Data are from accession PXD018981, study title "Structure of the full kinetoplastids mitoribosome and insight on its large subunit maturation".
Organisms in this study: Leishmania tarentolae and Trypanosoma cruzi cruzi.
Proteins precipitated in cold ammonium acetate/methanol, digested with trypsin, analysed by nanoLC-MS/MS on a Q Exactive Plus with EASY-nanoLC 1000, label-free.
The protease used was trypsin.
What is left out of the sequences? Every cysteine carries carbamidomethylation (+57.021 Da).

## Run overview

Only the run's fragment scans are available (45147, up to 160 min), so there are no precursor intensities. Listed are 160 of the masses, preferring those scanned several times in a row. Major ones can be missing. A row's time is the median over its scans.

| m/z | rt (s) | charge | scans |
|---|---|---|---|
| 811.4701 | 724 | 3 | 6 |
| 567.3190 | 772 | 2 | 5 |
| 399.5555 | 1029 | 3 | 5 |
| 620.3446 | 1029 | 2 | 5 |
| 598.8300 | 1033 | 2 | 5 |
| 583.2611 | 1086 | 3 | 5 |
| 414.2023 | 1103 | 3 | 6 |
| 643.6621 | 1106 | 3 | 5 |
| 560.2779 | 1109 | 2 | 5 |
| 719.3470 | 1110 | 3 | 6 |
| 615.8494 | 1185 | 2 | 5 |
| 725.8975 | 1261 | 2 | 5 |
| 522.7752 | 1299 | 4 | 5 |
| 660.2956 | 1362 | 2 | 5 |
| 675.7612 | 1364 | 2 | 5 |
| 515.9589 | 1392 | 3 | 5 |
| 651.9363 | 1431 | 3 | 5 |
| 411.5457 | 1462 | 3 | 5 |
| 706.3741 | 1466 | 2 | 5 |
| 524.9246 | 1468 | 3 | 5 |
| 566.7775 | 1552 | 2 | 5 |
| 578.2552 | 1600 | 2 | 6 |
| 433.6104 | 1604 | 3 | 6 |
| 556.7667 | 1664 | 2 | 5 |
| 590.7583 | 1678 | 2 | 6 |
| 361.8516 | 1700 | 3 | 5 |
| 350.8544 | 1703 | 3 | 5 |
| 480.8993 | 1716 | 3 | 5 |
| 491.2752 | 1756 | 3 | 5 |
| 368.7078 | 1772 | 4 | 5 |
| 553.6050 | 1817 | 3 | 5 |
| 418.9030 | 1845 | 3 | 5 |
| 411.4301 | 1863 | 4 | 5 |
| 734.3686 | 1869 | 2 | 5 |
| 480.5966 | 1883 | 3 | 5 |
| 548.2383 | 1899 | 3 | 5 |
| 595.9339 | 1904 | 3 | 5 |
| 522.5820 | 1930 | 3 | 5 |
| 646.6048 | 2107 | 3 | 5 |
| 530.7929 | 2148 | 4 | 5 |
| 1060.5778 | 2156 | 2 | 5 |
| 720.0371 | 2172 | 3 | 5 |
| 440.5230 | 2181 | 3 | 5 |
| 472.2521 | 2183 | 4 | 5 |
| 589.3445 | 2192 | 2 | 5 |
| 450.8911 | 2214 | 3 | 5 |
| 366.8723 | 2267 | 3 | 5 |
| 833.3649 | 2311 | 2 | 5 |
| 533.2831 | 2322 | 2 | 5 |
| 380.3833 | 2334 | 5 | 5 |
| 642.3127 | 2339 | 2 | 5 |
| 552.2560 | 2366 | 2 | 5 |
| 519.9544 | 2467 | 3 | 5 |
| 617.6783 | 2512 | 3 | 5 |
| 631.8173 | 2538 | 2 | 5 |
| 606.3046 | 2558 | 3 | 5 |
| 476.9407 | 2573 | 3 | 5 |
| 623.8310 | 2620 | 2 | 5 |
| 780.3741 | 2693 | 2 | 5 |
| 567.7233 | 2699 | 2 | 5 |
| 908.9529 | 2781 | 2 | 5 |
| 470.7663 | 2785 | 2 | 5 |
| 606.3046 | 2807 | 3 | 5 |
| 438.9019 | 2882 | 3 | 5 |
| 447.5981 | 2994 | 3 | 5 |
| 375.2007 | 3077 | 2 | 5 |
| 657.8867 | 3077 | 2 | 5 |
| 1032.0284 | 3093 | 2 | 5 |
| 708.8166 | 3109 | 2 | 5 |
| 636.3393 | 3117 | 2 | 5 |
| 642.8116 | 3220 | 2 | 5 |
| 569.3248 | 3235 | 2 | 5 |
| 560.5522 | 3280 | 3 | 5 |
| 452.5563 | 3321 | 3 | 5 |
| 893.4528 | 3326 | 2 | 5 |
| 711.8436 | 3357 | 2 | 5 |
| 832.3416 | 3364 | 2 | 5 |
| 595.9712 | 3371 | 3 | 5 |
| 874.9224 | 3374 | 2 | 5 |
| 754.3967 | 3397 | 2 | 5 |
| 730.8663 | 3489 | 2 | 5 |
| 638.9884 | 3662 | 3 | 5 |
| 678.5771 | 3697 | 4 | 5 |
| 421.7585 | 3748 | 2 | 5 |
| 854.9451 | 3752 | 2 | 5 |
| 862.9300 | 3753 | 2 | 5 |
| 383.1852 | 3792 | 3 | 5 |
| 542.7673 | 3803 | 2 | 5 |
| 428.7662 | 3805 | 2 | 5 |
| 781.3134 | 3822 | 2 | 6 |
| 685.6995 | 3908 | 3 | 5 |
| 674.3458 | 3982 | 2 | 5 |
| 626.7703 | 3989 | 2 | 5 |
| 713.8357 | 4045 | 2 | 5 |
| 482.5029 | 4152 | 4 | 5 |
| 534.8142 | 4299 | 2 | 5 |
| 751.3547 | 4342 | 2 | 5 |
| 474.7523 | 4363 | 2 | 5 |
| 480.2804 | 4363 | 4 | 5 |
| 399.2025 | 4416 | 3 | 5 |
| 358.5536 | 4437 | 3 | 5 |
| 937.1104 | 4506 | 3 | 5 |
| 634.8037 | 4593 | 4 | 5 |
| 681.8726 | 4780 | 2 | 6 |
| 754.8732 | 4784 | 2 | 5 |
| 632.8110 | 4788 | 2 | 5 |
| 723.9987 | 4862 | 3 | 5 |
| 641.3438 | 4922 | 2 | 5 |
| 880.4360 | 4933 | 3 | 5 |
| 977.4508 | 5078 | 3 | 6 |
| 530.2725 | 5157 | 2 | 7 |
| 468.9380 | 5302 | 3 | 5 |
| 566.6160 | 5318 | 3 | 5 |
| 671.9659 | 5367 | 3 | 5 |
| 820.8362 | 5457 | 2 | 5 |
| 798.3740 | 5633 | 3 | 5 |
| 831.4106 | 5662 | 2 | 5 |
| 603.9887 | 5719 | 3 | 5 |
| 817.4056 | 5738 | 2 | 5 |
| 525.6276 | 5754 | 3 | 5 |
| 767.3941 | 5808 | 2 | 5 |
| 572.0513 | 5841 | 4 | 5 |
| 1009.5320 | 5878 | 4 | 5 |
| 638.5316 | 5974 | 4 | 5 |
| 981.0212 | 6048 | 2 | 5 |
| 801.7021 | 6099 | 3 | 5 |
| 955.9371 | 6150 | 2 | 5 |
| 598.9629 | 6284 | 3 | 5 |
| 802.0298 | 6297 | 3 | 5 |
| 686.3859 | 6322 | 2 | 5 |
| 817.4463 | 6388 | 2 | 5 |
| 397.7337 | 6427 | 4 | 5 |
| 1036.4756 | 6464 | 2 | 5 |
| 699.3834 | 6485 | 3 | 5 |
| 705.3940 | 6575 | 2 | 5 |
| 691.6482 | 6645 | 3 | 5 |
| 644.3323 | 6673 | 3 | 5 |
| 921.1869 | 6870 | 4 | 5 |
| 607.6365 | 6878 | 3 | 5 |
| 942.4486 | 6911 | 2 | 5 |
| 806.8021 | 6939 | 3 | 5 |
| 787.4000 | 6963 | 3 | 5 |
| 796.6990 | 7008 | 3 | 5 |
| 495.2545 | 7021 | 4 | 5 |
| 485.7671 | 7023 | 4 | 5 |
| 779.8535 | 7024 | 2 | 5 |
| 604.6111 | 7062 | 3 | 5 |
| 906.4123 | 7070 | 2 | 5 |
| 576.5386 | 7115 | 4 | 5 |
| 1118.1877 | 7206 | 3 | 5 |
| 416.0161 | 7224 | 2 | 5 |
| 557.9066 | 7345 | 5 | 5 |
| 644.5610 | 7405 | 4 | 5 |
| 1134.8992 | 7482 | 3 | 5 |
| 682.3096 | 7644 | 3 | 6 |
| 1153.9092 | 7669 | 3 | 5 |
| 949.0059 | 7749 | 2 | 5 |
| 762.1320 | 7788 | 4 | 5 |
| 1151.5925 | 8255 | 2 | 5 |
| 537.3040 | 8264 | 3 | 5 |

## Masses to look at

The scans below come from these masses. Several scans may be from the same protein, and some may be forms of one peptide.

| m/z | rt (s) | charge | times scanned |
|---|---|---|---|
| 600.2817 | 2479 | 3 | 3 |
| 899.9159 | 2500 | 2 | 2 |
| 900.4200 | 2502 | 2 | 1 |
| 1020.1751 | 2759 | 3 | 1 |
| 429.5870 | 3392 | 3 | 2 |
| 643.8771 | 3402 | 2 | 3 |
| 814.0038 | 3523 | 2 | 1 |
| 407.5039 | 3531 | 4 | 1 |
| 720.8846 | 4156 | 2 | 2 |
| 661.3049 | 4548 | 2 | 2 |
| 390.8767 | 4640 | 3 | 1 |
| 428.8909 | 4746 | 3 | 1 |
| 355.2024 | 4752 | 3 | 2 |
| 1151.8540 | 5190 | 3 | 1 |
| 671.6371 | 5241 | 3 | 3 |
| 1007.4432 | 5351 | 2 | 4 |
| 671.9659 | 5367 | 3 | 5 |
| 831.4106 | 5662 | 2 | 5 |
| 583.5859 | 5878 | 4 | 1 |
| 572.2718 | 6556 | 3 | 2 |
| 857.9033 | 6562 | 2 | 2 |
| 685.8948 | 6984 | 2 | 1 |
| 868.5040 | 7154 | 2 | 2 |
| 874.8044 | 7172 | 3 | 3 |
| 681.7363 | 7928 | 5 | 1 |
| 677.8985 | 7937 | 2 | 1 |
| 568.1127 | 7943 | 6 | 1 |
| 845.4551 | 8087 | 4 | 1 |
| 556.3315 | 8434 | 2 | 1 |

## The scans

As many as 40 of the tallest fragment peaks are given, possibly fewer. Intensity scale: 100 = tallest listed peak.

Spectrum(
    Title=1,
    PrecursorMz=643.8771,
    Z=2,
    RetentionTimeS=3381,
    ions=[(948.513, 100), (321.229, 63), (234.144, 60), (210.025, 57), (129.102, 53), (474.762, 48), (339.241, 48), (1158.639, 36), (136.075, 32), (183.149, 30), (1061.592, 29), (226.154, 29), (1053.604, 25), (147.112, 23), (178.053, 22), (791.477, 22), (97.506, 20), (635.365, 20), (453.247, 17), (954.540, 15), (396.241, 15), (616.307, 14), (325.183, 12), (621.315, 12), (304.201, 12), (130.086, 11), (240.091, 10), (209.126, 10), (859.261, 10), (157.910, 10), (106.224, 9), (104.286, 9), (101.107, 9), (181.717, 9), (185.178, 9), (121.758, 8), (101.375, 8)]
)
Ranking:
- KPLPQVQYVSK (firm, 99%)
Peak assignments: a1 (101.107); y1-H2O (129.102); y1-NH3 (130.086); imm(Y) (136.075); y1 (147.112); b2-NH3 (209.126); b2 (226.154); y2 (234.144); b3-H2O (321.229); b3 (339.241); b7++ (396.241); PQVQ internal (453.247); y8++ (474.762); PQVQY internal (616.307); p-NH3++ (635.365); b7 (791.477); y8 (948.513); b8 (954.540); b9 (1053.604); y9 (1061.592); y10 (1158.639)

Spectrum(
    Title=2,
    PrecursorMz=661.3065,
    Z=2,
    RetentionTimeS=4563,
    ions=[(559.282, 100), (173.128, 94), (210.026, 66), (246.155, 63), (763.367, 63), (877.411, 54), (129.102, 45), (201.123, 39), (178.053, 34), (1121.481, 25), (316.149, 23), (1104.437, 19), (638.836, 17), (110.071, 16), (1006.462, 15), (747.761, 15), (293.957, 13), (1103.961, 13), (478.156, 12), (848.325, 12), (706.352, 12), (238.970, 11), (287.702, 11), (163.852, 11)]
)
Ranking:
- SLDENGFPTDAR (firm, 99%)
Peak assignments: a2 (173.128); b2 (201.123); y2 (246.155); b3 (316.149); y5 (559.282); y6 (706.352); y7 (763.367); y8 (877.411); y9 (1006.462); y10 (1121.481)

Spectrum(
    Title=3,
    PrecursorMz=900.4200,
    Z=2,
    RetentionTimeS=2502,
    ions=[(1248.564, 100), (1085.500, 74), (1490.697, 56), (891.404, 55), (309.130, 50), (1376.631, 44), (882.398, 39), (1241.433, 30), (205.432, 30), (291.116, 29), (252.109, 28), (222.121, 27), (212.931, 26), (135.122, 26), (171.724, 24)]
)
Ranking:
- GNHNKYMYNQSTVSR via the M+1 peak (tentative, 60%)
Peak assignments: NH internal (252.109); b3-H2O (291.116); b3 (309.130); p-NH3++ (891.404); y9 (1085.500); y10 (1248.564); y12 (1490.697)

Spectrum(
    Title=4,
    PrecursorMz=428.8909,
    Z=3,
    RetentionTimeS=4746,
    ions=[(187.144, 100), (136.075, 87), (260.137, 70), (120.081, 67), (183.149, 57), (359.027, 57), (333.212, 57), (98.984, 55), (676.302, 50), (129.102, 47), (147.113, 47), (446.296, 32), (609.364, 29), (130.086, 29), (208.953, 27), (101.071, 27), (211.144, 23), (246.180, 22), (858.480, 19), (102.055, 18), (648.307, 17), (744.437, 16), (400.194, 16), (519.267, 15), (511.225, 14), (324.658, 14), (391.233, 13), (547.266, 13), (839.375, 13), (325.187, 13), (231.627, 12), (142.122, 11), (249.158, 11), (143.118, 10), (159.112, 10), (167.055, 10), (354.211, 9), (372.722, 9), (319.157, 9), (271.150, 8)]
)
Ranking:
- GGREFEYLSVK (firm, 99%)
Peak assignments: imm(E) (102.055); imm(F) (120.081); y1-H2O (129.102); y1-NH3 (130.086); imm(Y) (136.075); y1 (147.113); y2 (246.180); b3 (271.150); y3 (333.212); b4 (400.194); y4 (446.296); a5 (519.267); b5 (547.266); y5 (609.364); a6 (648.307); b6 (676.302); b7 (839.375)

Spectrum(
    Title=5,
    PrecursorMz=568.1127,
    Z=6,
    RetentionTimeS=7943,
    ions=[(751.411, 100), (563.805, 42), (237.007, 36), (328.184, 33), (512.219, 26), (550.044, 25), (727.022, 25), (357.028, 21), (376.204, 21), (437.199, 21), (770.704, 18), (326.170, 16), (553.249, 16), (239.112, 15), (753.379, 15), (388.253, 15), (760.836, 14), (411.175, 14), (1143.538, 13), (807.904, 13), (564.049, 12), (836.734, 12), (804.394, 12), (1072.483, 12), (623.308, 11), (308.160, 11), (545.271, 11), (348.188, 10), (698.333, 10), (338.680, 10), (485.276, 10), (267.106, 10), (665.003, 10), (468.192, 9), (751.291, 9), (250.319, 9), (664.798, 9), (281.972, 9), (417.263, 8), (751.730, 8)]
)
Ranking:
- SWHTPLSSPTMWEREVQYAEHVPEHLGAK via the M+1 peak (tentative, 60%)
Peak assignments: VPE-H2O internal (308.160); VPE internal (326.170); y7++ (376.204); y4 (388.253); b3 (411.175); y9-H2O++ (485.276); b4 (512.219); y7 (751.411)

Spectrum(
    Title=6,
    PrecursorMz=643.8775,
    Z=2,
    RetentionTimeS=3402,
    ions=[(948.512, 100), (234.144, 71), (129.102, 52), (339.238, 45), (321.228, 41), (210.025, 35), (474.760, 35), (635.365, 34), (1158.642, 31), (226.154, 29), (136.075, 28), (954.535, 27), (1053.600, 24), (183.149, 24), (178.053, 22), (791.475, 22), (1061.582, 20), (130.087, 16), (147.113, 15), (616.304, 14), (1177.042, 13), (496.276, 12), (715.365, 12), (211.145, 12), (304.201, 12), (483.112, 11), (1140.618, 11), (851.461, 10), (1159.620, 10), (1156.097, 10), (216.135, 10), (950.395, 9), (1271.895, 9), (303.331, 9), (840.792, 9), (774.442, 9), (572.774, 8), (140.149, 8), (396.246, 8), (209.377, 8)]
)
Same precursor as scan 1 and at about the same time. Shared peaks include scan 1's b8, b9, y1, y2, y8, y8++, y9 and y10.
Ranking:
- KPLPQVQYVSK (firm, 99%)
Peak assignments: y1-H2O (129.102); y1-NH3 (130.087); imm(Y) (136.075); y1 (147.113); PL-CO internal (183.149); PL internal (211.145); y2-H2O (216.135); b2 (226.154); y2 (234.144); b3-H2O (321.228); b3 (339.238); b7++ (396.246); y8++ (474.760); y4 (496.276); PQVQY internal (616.304); p-NH3++ (635.365); b7-NH3 (774.442); b7 (791.475); y7 (851.461); y8 (948.512); b8 (954.535); b9 (1053.600); y9 (1061.582); y10 (1158.642)

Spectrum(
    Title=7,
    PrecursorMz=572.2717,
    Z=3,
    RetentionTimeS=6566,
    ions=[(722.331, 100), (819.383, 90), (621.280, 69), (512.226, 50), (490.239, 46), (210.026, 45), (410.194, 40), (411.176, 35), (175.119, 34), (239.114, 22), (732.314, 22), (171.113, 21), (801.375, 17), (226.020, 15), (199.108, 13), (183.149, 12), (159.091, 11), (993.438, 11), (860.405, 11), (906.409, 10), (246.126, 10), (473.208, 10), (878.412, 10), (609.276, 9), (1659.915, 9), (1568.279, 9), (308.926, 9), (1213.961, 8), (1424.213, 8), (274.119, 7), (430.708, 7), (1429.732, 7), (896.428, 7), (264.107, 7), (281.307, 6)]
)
Ranking:
- SWHTPLSSPTMWER (firm, 99%)
Peak assignments: imm(W) (159.091); TP-CO internal (171.113); y1 (175.119); TP internal (199.108); HT internal (239.114); a2 (246.126); b2 (274.119); y6++ (410.194); b3 (411.176); y3-NH3 (473.208); y3 (490.239); b4 (512.226); b5 (609.276); y4 (621.280); y5 (722.331); y6-H2O (801.375); y6 (819.383); b8-H2O (878.412); b8 (896.428); y7 (906.409); y8 (993.438)

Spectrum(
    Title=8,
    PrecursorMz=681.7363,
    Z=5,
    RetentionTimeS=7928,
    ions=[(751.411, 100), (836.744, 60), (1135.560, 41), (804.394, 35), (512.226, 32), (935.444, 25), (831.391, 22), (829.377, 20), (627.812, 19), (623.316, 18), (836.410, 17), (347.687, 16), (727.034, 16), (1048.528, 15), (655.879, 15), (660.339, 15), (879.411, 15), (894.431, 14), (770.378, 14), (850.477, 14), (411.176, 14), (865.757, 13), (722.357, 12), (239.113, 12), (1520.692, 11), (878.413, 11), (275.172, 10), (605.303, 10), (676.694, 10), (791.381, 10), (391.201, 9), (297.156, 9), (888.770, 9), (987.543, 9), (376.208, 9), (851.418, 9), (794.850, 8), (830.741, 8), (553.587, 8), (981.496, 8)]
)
Ranking:
- SWHTPLSSPTMWEREVQYAEHVPEHLGAK via the M+2 peak (good, 90%)
Peak assignments: y3 (275.172); y7++ (376.208); b3 (411.176); b4 (512.226); PEHLGA internal (605.303); b6 (722.357); y7 (751.411); y19+++ (770.378); b7-H2O (791.381); y21+++ (836.410); y21+++ isotope (836.744); y8 (850.477); p++++ (851.418); b8-H2O (878.413); b8-H2O isotope (879.411); y23+++ (894.431); y9 (987.543)

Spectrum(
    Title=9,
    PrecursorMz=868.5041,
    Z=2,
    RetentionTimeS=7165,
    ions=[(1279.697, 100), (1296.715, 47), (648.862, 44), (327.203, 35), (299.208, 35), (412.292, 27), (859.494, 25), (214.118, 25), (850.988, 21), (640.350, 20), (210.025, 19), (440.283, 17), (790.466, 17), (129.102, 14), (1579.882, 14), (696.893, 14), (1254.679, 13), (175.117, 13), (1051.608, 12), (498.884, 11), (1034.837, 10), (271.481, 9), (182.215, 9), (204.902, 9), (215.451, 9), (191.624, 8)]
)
Ranking:
- GVGLLPMQLALSRQPR (good, 90%)
Peak assignments: a2 (129.102); y1 (175.117); b3 (214.118); a4 (299.208); b4 (327.203); a5 (412.292); b5 (440.283); y11-NH3++ (640.350); y11++ (648.862); y12-NH3++ (696.893); y14++ (790.466); p-H2O++ (859.494); y9-NH3 (1051.608); y11-NH3 (1279.697); y11 (1296.715); y14 (1579.882)

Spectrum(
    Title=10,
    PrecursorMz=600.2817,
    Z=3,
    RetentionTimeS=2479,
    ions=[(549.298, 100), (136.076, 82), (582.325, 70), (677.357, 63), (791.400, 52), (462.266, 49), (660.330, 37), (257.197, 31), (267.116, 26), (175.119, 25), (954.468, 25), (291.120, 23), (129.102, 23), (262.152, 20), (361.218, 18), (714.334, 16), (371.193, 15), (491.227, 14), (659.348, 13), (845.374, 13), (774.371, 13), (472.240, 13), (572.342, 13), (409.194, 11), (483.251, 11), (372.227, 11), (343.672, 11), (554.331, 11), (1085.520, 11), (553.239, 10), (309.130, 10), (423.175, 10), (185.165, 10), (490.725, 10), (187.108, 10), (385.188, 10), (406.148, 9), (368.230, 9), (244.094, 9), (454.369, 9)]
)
Ranking:
- GNHNKYMYNQSTVSR (firm, 99%)
Peak assignments: imm(Y) (136.076); y1 (175.119); VS internal (187.108); y2 (262.152); b3-H2O (291.120); b3 (309.130); y3 (361.218); b4-NH3 (406.148); b4 (423.175); y4 (462.266); y5 (549.298); b9-NH3++ (553.239); y6-H2O (659.348); y6-NH3 (660.330); y6 (677.357); b6 (714.334); y7-NH3 (774.371); y7 (791.400); b7 (845.374); y8 (954.468); y9 (1085.520)

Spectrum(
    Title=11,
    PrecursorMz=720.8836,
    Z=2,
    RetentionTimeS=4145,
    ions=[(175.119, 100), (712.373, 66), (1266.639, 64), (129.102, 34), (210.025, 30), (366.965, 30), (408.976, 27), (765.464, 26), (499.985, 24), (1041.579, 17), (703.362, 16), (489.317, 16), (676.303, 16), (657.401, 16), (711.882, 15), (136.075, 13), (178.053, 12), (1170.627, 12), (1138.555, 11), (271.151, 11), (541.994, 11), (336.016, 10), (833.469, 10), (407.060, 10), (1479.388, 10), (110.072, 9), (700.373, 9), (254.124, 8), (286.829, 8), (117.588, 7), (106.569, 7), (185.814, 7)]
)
Compared with scan 4, the neutral mass is about 156.10 Da heavier. Recurring here: that scan's b3 and b6. Moved by the same mass: scan 4's y3 to 489.317 (y4 here), y5 to 765.464 (y6 here).
Ranking:
- GGREFEYLSVKR (firm, 99%)
Peak assignments: imm(Y) (136.075); y1 (175.119); b3-NH3 (254.124); b3 (271.151); y4 (489.317); b6 (676.303); p-H2O++ (711.882); p-NH3++ (712.373); y6 (765.464); y8 (1041.579); b10 (1138.555); y9 (1170.627); b11 (1266.639)

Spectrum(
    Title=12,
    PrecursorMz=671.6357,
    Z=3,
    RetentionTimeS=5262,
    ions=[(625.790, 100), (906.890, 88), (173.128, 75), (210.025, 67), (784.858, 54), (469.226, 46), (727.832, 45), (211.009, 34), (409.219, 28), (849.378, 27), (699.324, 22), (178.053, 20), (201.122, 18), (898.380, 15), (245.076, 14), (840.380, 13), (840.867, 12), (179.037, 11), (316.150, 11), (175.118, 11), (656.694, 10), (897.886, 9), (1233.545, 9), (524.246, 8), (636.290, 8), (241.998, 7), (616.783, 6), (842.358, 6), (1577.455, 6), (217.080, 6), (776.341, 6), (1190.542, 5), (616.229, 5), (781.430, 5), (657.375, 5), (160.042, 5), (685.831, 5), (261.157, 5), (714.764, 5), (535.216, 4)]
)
Ranking:
- SLDENGFPTDARADDYAR (firm, 99%)
Peak assignments: a2 (173.128); y1 (175.118); b2 (201.122); TD internal (217.080); DE internal (245.076); b3 (316.150); y3 (409.219); y8++ (469.226); y4 (524.246); y11-H2O++ (616.783); y11++ (625.790); y12++ (699.324); y13++ (727.832); y14-NH3++ (776.341); y14++ (784.858); y15-H2O++ (840.380); y15-NH3++ (840.867); b8-H2O (842.358); y15++ (849.378); y16-H2O++ (897.886); y16-NH3++ (898.380); y16++ (906.890); y11-NH3 (1233.545)

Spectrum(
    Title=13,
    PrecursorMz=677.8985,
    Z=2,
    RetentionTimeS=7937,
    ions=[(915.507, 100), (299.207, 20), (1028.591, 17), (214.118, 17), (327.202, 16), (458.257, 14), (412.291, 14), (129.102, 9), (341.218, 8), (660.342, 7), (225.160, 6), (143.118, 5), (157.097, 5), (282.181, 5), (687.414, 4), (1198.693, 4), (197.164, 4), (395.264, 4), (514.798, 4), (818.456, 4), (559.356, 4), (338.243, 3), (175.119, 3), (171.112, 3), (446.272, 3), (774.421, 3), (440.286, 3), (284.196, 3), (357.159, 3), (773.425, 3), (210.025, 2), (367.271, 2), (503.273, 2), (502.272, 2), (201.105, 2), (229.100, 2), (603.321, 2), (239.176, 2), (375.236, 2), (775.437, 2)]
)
Against scan 9, this peptide measures about 381.21 Da lighter. The peaks in common include that scan's b3, b4, b5 and y1. Shifted by that mass, divided by the ion's charge: that scan's y11 to 915.507 (y8 here), y11++ to 458.257 (y8++ here), y14 to 1198.693 (y11 here).
Ranking:
- GVGLLPMQLALSR (firm, 99%)
Peak assignments: a2 (129.102); GL-CO internal (143.118); b2 (157.097); GL internal (171.112); y1 (175.119); PM-CO internal (201.105); b3 (214.118); PM internal (229.100); GLL internal (284.196); a4 (299.207); b4 (327.202); PMQ internal (357.159); y3 (375.236); a5 (412.291); b5 (440.286); y4 (446.272); y8++ (458.257); y9++ (514.798); y5 (559.356); y6 (687.414); y7 (818.456); y8 (915.507); y9 (1028.591); y11 (1198.693)
Apparently also in the isolation window: TAQELNVSLEGIIGTGGGVGR (3+, m/z 676.70): y6 (502.272); y7 (603.321); y8 (660.342); y9 (773.425)

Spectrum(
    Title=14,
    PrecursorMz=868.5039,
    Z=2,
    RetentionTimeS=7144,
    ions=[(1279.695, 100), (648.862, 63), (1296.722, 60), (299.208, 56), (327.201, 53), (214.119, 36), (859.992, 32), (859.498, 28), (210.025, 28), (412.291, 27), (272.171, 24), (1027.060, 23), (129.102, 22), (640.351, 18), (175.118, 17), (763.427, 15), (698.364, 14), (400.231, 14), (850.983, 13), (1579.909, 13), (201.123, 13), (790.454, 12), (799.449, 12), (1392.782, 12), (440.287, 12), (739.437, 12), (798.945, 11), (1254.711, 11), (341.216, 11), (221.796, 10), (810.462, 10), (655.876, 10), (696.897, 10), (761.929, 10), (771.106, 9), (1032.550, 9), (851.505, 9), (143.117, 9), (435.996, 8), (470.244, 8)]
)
The same precursor as scan 9 and at about the same time. Shared peaks include scan 9's b3, b4, b5, y1, y11, y11++, y14 and y14++.
Ranking:
- GVGLLPMQLALSRQPR (good, 90%)
Peak assignments: a2 (129.102); y1 (175.118); LS internal (201.123); b3 (214.119); y2 (272.171); a4 (299.208); b4 (327.201); y3 (400.231); a5 (412.291); b5 (440.287); LPMQ internal (470.244); y11-NH3++ (640.351); y11++ (648.862); y12-NH3++ (696.897); y14++ (790.454); y7-NH3 (810.462); p-H2O++ (859.498); p-NH3++ (859.992); y11-NH3 (1279.695); y11 (1296.722); y12-NH3 (1392.782); y14 (1579.909)

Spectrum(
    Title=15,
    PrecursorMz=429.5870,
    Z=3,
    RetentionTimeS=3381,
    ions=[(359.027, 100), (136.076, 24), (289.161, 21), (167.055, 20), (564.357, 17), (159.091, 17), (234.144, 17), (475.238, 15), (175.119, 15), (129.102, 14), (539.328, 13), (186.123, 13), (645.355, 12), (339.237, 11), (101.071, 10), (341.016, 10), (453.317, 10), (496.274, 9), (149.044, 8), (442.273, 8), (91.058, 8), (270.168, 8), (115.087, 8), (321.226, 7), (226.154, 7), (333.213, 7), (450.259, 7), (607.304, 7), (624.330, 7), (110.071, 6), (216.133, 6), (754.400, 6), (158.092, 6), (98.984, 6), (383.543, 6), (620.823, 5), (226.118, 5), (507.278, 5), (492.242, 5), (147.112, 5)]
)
Same neutral mass as scan 1, in a different charge state and at about the same time. The peaks in common include that scan's b2, b3, y1 and y2.
Ranking:
- KPLPQVQYVSK (firm, 99%)
Peak assignments: imm(Q) (101.071); y1-H2O (129.102); imm(Y) (136.076); y1 (147.112); y2-H2O (216.133); b2 (226.154); y2 (234.144); b3-H2O (321.226); y3 (333.213); b3 (339.237); y4 (496.274); y5-NH3 (607.304); y5 (624.330)

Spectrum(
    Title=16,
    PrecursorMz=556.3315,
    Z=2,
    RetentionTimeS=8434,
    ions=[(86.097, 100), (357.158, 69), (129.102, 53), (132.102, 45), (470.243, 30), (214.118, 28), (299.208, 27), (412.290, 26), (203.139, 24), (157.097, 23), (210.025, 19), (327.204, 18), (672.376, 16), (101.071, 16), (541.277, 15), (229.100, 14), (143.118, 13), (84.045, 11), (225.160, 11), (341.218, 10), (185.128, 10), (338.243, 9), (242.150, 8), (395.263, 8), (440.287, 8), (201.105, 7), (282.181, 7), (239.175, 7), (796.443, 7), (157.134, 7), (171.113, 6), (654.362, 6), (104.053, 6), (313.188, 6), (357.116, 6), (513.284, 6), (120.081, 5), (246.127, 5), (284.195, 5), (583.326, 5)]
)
Compared with scan 13, this peptide measures about 243.13 Da lighter. Shared peaks include that scan's b2, b3, b4 and b5. Moved by the same mass: that scan's y3 to 132.102 (y1 here), y4 to 203.139 (y2 here), y8 to 672.376 (y6 here).
Ranking:
- GVGLLPMQLAL (firm, 99%)
Peak assignments: imm(Q-NH3) (84.045); imm(L/I) (86.097); imm(Q) (101.071); imm(M) (104.053); a2 (129.102); y1 (132.102); GL-CO internal (143.118); b2 (157.097); GL internal (171.113); y2-H2O (185.128); PM-CO internal (201.105); y2 (203.139); b3 (214.118); PM internal (229.100); QL internal (242.150); GLL internal (284.195); a4 (299.208); QLA internal (313.188); b4 (327.204); PMQ internal (357.158); a5 (412.290); b5 (440.287); LPMQ internal (470.243); PMQLA internal (541.277); y6 (672.376); b8 (796.443)

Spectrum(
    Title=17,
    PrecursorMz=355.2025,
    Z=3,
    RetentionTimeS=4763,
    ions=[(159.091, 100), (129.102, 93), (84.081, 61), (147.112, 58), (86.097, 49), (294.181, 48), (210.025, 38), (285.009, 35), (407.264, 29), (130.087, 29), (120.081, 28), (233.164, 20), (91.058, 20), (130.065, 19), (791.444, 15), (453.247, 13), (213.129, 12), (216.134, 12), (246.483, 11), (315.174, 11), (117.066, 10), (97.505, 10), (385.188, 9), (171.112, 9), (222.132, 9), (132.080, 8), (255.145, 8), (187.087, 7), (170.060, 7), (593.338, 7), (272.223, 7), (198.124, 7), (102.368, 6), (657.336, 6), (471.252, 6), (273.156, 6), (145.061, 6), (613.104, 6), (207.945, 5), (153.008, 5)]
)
Ranking:
- GSKPTWLFK (firm, 99%)
Peak assignments: imm(K-NH3) (84.081); imm(L/I) (86.097); a2 (117.066); imm(F) (120.081); y1-H2O (129.102); y1-NH3 (130.087); b2 (145.061); y1 (147.112); imm(W) (159.091); SK-H2O internal (198.124); SK internal (216.134); b3-H2O (255.145); b3 (273.156); y2 (294.181); PTW internal (385.188); y3 (407.264); b5-H2O (453.247); b5 (471.252); y4 (593.338); b6 (657.336); y6 (791.444)

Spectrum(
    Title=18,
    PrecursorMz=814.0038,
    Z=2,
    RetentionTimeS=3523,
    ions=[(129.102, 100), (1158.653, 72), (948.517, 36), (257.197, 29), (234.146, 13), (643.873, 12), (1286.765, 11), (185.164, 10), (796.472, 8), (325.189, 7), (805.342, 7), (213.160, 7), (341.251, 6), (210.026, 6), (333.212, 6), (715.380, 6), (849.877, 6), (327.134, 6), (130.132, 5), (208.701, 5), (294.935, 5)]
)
Against scan 6, this peptide measures about 340.25 Da heavier. Recurring here: that scan's y2, y8 and y10.
Ranking:
- LVKKPLPQVQYVSK (good, 90%)
Peak assignments: y1-H2O (129.102); a2 (185.164); b2 (213.160); y2 (234.146); KK internal (257.197); PQV internal (325.189); y3 (333.212); b3 (341.251); y11++ (643.873); PQVQYV internal (715.380); y8 (948.517); y10 (1158.653); y11 (1286.765)

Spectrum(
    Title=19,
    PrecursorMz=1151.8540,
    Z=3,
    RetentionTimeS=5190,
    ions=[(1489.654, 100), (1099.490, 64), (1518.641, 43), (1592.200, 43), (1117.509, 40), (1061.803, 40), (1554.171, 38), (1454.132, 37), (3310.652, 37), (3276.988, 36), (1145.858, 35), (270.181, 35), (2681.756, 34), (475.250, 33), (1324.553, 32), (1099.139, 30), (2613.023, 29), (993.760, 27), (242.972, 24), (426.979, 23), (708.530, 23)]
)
Ranking: none found

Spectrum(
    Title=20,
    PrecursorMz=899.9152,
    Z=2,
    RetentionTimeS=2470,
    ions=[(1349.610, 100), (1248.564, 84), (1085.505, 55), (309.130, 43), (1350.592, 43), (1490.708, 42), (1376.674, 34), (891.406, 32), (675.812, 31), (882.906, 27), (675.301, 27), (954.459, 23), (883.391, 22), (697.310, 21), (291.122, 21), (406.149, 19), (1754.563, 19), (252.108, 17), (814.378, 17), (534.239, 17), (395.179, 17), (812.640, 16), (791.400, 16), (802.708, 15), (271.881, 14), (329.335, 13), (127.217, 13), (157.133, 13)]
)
The same neutral mass as scan 10, in a different charge state and at about the same time. The peaks in common include scan 10's b3, y7, y8 and y9.
Ranking:
- GNHNKYMYNQSTVSR (firm, 99%)
Peak assignments: NH internal (252.108); b3-H2O (291.122); b3 (309.130); b4-NH3 (406.149); b5-NH3 (534.239); b6-NH3 (697.310); y7 (791.400); y13++ (814.378); p-NH3++ (891.406); y8 (954.459); y9 (1085.505); y10 (1248.564); y11 (1376.674); y12 (1490.708)

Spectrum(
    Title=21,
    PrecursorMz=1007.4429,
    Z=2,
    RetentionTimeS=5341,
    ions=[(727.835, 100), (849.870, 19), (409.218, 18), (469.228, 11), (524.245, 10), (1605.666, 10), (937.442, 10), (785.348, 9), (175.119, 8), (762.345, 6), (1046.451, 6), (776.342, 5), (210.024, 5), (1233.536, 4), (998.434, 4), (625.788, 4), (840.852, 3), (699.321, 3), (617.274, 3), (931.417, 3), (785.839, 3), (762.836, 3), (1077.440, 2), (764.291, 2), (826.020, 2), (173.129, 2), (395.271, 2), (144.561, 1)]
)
Compared with scan 12, this peptide measures about 0.99 Da heavier. The peaks in common include that scan's y1, y3, y4, y11++, y12++ and y13++. Moved by the same mass, divided by the ion's charge: scan 12's y14++ to 785.348, y15++ to 849.870.
Ranking:
- SLDEN(deam)GFPTDARADDYAR (firm, 99%)
Peak assignments: a2 (173.129); y1 (175.119); y3 (409.218); y4 (524.245); y11-NH3++ (617.274); y11++ (625.788); y12++ (699.321); y13++ (727.835); y14-H2O++ (776.342); y14++ (785.348); y15++ (849.870); y8 (937.442); p-H2O++ (998.434); b10 (1077.440); y11-NH3 (1233.536); b15 (1605.666)

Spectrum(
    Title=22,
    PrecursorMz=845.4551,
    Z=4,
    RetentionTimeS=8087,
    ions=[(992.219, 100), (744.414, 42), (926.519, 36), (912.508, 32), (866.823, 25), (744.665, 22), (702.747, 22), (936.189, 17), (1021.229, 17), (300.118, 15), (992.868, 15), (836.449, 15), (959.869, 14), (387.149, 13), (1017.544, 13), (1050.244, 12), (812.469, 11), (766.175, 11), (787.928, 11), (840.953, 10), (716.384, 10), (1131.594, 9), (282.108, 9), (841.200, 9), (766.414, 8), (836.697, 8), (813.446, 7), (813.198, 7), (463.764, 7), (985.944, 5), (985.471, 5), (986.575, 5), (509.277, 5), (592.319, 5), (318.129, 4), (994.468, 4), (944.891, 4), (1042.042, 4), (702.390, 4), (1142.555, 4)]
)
Ranking:
- (ac)-STSSPAAHYTIDTLRGVGLLPMQLALSRQPR (good, 90%)
Peak assignments: b3-H2O (300.118); b3 (318.129); b4-H2O (387.149); y19+++ (702.747); y28++++ (766.175); y29++++ (787.928); y22+++ (812.469); y30++++ (813.198); y30++++ isotope (813.446); p-H2O++++ (840.953); p-NH3++++ (841.200); y23+++ (866.823); y24+++ (912.508); y25+++ (936.189); y26+++ (959.869); y27+++ (992.219); y28+++ (1021.229); b20++ (1042.042); y29+++ (1050.244)

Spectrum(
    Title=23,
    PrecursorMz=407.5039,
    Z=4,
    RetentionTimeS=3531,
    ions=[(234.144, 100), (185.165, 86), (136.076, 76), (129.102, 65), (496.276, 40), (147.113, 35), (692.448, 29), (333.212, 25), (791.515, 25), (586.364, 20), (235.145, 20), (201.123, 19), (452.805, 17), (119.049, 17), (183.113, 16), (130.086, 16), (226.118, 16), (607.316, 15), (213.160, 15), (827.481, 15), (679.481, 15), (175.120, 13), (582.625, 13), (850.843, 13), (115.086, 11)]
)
The same neutral mass as scan 18, in a different charge state and at about the same time. The peaks in common include that scan's b2, y2 and y3.
Ranking:
- LVKKPLPQVQYVSK (firm, 99%)
Peak assignments: y1-H2O (129.102); y1-NH3 (130.086); imm(Y) (136.076); y1 (147.113); a2 (185.165); b2 (213.160); PQ internal (226.118); y2 (234.144); y3 (333.212); b8++ (452.805); y4 (496.276); b6 (679.481)

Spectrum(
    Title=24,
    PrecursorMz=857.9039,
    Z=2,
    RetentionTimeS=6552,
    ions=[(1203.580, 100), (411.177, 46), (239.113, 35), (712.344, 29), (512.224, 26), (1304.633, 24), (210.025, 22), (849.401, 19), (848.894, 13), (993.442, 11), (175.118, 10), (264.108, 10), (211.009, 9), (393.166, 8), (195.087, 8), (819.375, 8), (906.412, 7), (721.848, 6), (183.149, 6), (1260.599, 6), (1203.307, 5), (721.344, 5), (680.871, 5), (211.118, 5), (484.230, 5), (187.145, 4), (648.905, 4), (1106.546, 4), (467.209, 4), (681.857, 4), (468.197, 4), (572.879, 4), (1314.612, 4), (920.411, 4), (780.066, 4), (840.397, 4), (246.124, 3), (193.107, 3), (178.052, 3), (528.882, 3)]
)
Same neutral mass as scan 7, in a different charge state and at about the same time. Shared peaks include that scan's b3, b4, y1, y6, y7 and y8.
Ranking:
- SWHTPLSSPTMWER (firm, 99%)
Peak assignments: y1 (175.118); HT-CO internal (211.118); HT internal (239.113); a2 (246.124); b3-H2O (393.166); b3 (411.177); a4 (484.230); b4 (512.224); y12-H2O++ (712.344); y12++ (721.344); y12++ isotope (721.848); y6 (819.375); p-H2O++ (848.894); p-H2O++ isotope (849.401); y7 (906.412); y8 (993.442); y10 (1203.580); y11 (1304.633)

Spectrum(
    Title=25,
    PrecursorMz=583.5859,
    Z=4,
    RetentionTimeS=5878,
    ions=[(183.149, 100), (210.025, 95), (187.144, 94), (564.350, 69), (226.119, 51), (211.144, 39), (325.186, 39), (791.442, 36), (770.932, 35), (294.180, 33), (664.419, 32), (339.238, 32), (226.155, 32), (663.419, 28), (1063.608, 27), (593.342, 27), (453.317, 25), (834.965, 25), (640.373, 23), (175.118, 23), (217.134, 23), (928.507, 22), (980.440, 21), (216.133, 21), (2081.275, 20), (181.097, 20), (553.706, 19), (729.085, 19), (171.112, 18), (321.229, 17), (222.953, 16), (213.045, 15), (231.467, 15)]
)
Compared with scan 17, this peptide measures about 1267.73 Da heavier. Recurring here: scan 17's y2, y4 and y6.
Ranking:
- KPLPQVQYVSKGSKPTWLFK (good, 90%)
Peak assignments: b2 (226.155); y2 (294.180); b3-H2O (321.229); PQV internal (325.186); b3 (339.238); b5 (564.350); y4 (593.342); b6 (663.419); b19+++ (729.085); b14++ (770.932); y6 (791.442); y14++ (834.965); y9 (1063.608)

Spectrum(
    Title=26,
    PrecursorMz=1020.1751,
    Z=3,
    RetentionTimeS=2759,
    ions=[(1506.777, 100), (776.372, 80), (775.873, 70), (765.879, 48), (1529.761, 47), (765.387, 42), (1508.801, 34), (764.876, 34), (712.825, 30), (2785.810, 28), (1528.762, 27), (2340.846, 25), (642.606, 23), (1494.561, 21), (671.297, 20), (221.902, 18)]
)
Ranking: no reliable match

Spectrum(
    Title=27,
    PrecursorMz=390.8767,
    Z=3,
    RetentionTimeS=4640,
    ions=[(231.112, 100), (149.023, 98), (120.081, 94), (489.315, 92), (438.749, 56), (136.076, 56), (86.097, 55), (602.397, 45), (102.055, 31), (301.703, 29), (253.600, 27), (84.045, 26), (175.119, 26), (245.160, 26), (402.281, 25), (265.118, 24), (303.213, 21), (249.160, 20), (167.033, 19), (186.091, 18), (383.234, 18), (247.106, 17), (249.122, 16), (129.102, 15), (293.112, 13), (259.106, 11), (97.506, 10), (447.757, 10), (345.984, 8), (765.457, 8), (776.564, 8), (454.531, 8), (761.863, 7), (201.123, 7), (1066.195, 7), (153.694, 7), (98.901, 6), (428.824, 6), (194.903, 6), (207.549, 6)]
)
Against scan 11, this peptide measures about 270.14 Da lighter. Shared peaks include scan 11's y1, y4 and y6.
Ranking:
- EFEYLSVKR (firm, 99%)
Peak assignments: imm(E-H2O) (84.045); imm(L/I) (86.097); a1 (102.055); imm(F) (120.081); imm(Y) (136.076); y1 (175.119); LS internal (201.123); y4++ (245.160); a2 (249.122); b2-H2O (259.106); EY-CO internal (265.118); EY internal (293.112); y5++ (301.703); y2 (303.213); y6++ (383.234); y3 (402.281); y7-H2O++ (438.749); y7++ (447.757); y4 (489.315); y5 (602.397); y6 (765.457)

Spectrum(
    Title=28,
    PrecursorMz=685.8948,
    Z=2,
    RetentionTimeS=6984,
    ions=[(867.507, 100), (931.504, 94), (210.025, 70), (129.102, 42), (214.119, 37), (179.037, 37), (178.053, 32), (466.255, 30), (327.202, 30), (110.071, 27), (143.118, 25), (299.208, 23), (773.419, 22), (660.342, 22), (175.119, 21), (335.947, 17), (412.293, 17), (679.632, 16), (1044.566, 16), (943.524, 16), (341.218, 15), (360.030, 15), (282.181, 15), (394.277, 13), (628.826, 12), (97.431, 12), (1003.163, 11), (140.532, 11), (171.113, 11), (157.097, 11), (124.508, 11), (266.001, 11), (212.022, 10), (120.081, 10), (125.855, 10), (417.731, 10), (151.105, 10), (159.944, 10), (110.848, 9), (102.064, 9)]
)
Against scan 13, this peptide measures about 15.99 Da heavier. Shared peaks include that scan's b2, b3, b4 and y1. Shifted by that mass, divided by the ion's charge: scan 13's y8 to 931.504, y8++ to 466.255.
Ranking:
- GVGLLPM(ox)QLALSR (firm, 99%)
Peak assignments: a2 (129.102); b2 (157.097); y1 (175.119); b3 (214.119); a4 (299.208); b4 (327.202); y7++ (417.731); y8++ (466.255); y8-CH4SO (867.507); y8 (931.504)

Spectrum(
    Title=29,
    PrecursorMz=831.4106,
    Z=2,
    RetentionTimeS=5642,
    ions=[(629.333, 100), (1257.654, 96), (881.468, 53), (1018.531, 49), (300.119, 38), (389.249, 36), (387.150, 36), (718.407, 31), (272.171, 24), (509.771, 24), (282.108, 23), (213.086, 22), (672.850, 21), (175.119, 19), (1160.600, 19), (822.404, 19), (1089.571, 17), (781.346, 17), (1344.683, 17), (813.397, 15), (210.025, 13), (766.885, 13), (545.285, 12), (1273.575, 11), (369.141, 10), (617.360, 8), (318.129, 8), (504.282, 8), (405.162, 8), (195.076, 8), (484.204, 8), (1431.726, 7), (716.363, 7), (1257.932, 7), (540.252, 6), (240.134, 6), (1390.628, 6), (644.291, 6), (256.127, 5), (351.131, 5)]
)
Ranking:
- (ac)-STSSPAAHYTIDTLR (firm, 99%)
Peak assignments: y1 (175.119); b2-H2O (213.086); PAA internal (240.134); SPA internal (256.127); b3-H2O (300.119); b3 (318.129); b4-H2O (387.150); y3 (389.249); b4 (405.162); b5-H2O (484.204); y4 (504.282); y8++ (509.771); PAAHY internal (540.252); y9++ (545.285); y5 (617.360); y11++ (629.333); b7 (644.291); y12++ (672.850); y13++ (716.363); y6 (718.407); y14++ (766.885); b8 (781.346); p-H2O++ (822.404); y7 (881.468); y8 (1018.531); y9 (1089.571); y10 (1160.600); y11 (1257.654); b12 (1273.575); y12 (1344.683); y13 (1431.726)

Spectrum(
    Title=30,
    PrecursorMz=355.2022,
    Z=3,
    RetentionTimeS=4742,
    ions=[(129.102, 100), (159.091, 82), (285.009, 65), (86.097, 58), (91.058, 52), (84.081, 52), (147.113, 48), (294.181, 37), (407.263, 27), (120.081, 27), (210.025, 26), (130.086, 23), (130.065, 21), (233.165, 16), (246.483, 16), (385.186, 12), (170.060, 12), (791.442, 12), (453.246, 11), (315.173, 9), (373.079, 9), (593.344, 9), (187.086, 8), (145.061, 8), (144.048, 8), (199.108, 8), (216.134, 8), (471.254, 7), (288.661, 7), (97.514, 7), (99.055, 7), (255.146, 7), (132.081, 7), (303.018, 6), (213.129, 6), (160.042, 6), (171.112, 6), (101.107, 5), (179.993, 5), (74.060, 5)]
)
The same precursor as scan 17 and at about the same time. The peaks in common include that scan's b2, b5, y1, y2, y3, y4 and y6.
Ranking:
- GSKPTWLFK (firm, 99%)
Peak assignments: y1++ (74.060); imm(K-NH3) (84.081); imm(L/I) (86.097); imm(K) (101.107); imm(F) (120.081); y1-H2O (129.102); y1-NH3 (130.086); b2 (145.061); y1 (147.113); imm(W) (159.091); PT-CO internal (171.112); PT internal (199.108); SK internal (216.134); b3-H2O (255.146); y4-NH3++ (288.661); y2 (294.181); PTW internal (385.186); y3 (407.263); b5-H2O (453.246); b5 (471.254); y4 (593.344); y6 (791.442)

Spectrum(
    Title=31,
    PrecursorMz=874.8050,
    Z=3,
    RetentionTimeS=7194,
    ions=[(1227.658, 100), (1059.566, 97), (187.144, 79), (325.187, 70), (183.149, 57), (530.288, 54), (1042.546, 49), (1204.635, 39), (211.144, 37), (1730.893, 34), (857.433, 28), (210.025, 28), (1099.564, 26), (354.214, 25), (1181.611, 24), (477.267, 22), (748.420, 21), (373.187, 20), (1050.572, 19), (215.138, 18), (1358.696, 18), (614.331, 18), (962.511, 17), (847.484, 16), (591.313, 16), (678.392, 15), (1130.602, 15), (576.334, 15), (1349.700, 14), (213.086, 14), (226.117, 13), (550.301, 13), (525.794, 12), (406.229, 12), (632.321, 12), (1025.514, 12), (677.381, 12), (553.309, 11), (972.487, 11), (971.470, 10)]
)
Ranking: no peptide assigned

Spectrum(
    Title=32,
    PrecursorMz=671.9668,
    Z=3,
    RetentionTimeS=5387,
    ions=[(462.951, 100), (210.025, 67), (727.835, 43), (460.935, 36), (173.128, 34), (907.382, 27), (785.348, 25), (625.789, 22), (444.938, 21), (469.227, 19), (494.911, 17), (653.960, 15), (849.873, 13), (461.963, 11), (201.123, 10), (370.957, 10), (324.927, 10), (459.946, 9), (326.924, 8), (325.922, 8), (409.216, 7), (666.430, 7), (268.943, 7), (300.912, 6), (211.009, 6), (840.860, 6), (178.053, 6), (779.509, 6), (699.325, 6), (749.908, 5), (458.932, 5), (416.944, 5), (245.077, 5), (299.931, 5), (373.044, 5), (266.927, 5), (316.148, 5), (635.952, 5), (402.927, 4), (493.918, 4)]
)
Same neutral mass as scan 21, at another charge. Recurring here: that scan's y3, y11++, y12++, y13++, y14++ and y15++.
Ranking:
- SLDEN(deam)GFPTDARADDYAR (good, 90%)
Peak assignments: a2 (173.128); b2 (201.123); b3 (316.148); y3 (409.216); y8++ (469.227); y11++ (625.789); y12++ (699.325); y13++ (727.835); y14++ (785.348); y15-H2O++ (840.860); y15++ (849.873); y16++ (907.382)

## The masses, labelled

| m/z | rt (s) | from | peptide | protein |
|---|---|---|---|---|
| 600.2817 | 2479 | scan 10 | GNHNKYMYNQSTVSR | Uncharacterized protein (A0A2V2X868) |
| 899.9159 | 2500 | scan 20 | GNHNKYMYNQSTVSR | Uncharacterized protein (A0A2V2X868) |
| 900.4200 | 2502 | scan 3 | GNHNKYMYNQSTVSR via the M+1 peak (uncertain) | Uncharacterized protein (A0A2V2X868), if the peptide is right |
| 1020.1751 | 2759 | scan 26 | unknown | - |
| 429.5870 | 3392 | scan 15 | KPLPQVQYVSK | Uncharacterized protein (A0A2V2X868) |
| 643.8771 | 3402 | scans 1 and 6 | KPLPQVQYVSK | Uncharacterized protein (A0A2V2X868) |
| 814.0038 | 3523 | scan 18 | LVKKPLPQVQYVSK | Uncharacterized protein (A0A2V2X868) |
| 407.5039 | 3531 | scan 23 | LVKKPLPQVQYVSK | Uncharacterized protein (A0A2V2X868) |
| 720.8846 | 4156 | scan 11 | GGREFEYLSVKR | Uncharacterized protein (A0A2V2X868) |
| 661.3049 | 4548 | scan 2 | SLDENGFPTDAR | Mitochondrial SSU ribosomal protein (A0A7J6YC73) |
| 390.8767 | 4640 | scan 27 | EFEYLSVKR | Uncharacterized protein (A0A2V2X868) |
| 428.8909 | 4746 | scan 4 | GGREFEYLSVK | Uncharacterized protein (A0A2V2X868) |
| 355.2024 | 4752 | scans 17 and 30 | GSKPTWLFK | Uncharacterized protein (A0A2V2X868) |
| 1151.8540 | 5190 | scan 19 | unknown | - |
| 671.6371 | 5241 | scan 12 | SLDENGFPTDARADDYAR | Mitochondrial SSU ribosomal protein (A0A7J6YC73) |
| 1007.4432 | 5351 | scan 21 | SLDEN(deam)GFPTDARADDYAR | Mitochondrial SSU ribosomal protein (A0A7J6YC73) |
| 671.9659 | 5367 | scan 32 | SLDEN(deam)GFPTDARADDYAR | Mitochondrial SSU ribosomal protein (A0A7J6YC73) |
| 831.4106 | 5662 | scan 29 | (ac)-STSSPAAHYTIDTLR | Uncharacterized protein (A0A2V2X868) |
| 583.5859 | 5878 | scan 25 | KPLPQVQYVSKGSKPTWLFK | Uncharacterized protein (A0A2V2X868) |
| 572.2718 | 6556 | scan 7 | SWHTPLSSPTMWER | Uncharacterized protein (A0A2V2X868) |
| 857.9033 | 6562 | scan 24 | SWHTPLSSPTMWER | Uncharacterized protein (A0A2V2X868) |
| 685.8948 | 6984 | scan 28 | GVGLLPM(ox)QLALSR | Uncharacterized protein (A0A2V2X868) |
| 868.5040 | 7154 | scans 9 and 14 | GVGLLPMQLALSRQPR | Uncharacterized protein (A0A2V2X868) |
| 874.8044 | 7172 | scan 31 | unknown | - |
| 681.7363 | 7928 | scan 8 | SWHTPLSSPTMWEREVQYAEHVPEHLGAK via the M+2 peak | Uncharacterized protein (A0A2V2X868) |
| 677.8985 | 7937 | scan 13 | GVGLLPMQLALSR | Uncharacterized protein (A0A2V2X868) |
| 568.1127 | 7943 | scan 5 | SWHTPLSSPTMWEREVQYAEHVPEHLGAK via the M+1 peak (uncertain) | Uncharacterized protein (A0A2V2X868), if the peptide is right |
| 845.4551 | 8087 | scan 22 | (ac)-STSSPAAHYTIDTLRGVGLLPMQLALSRQPR | Uncharacterized protein (A0A2V2X868) |
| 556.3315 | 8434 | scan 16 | GVGLLPMQLAL | Uncharacterized protein (A0A2V2X868) |

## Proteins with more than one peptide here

- Scans 1, 4, 6, 7, 8, 9, 10, 11, 13, 14, 15, 16, 17, 18, 20, 22, 23, 24, 25, 27, 28, 29 and 30: 15 peptides of Uncharacterized protein (C3747_22g71, A0A2V2X868, Trypanosoma cruzi). These scans cover residues 2-32, 55-69, 95-106 and 109-160 of its 311 residues. Scans 3 and 5 may belong here too.
- Scans 2, 12, 21 and 32: 2 peptides of Mitochondrial SSU ribosomal protein (ECC02_002768, A0A7J6YC73, Trypanosoma cruzi). These scans cover residues 685-702 of its 714 residues.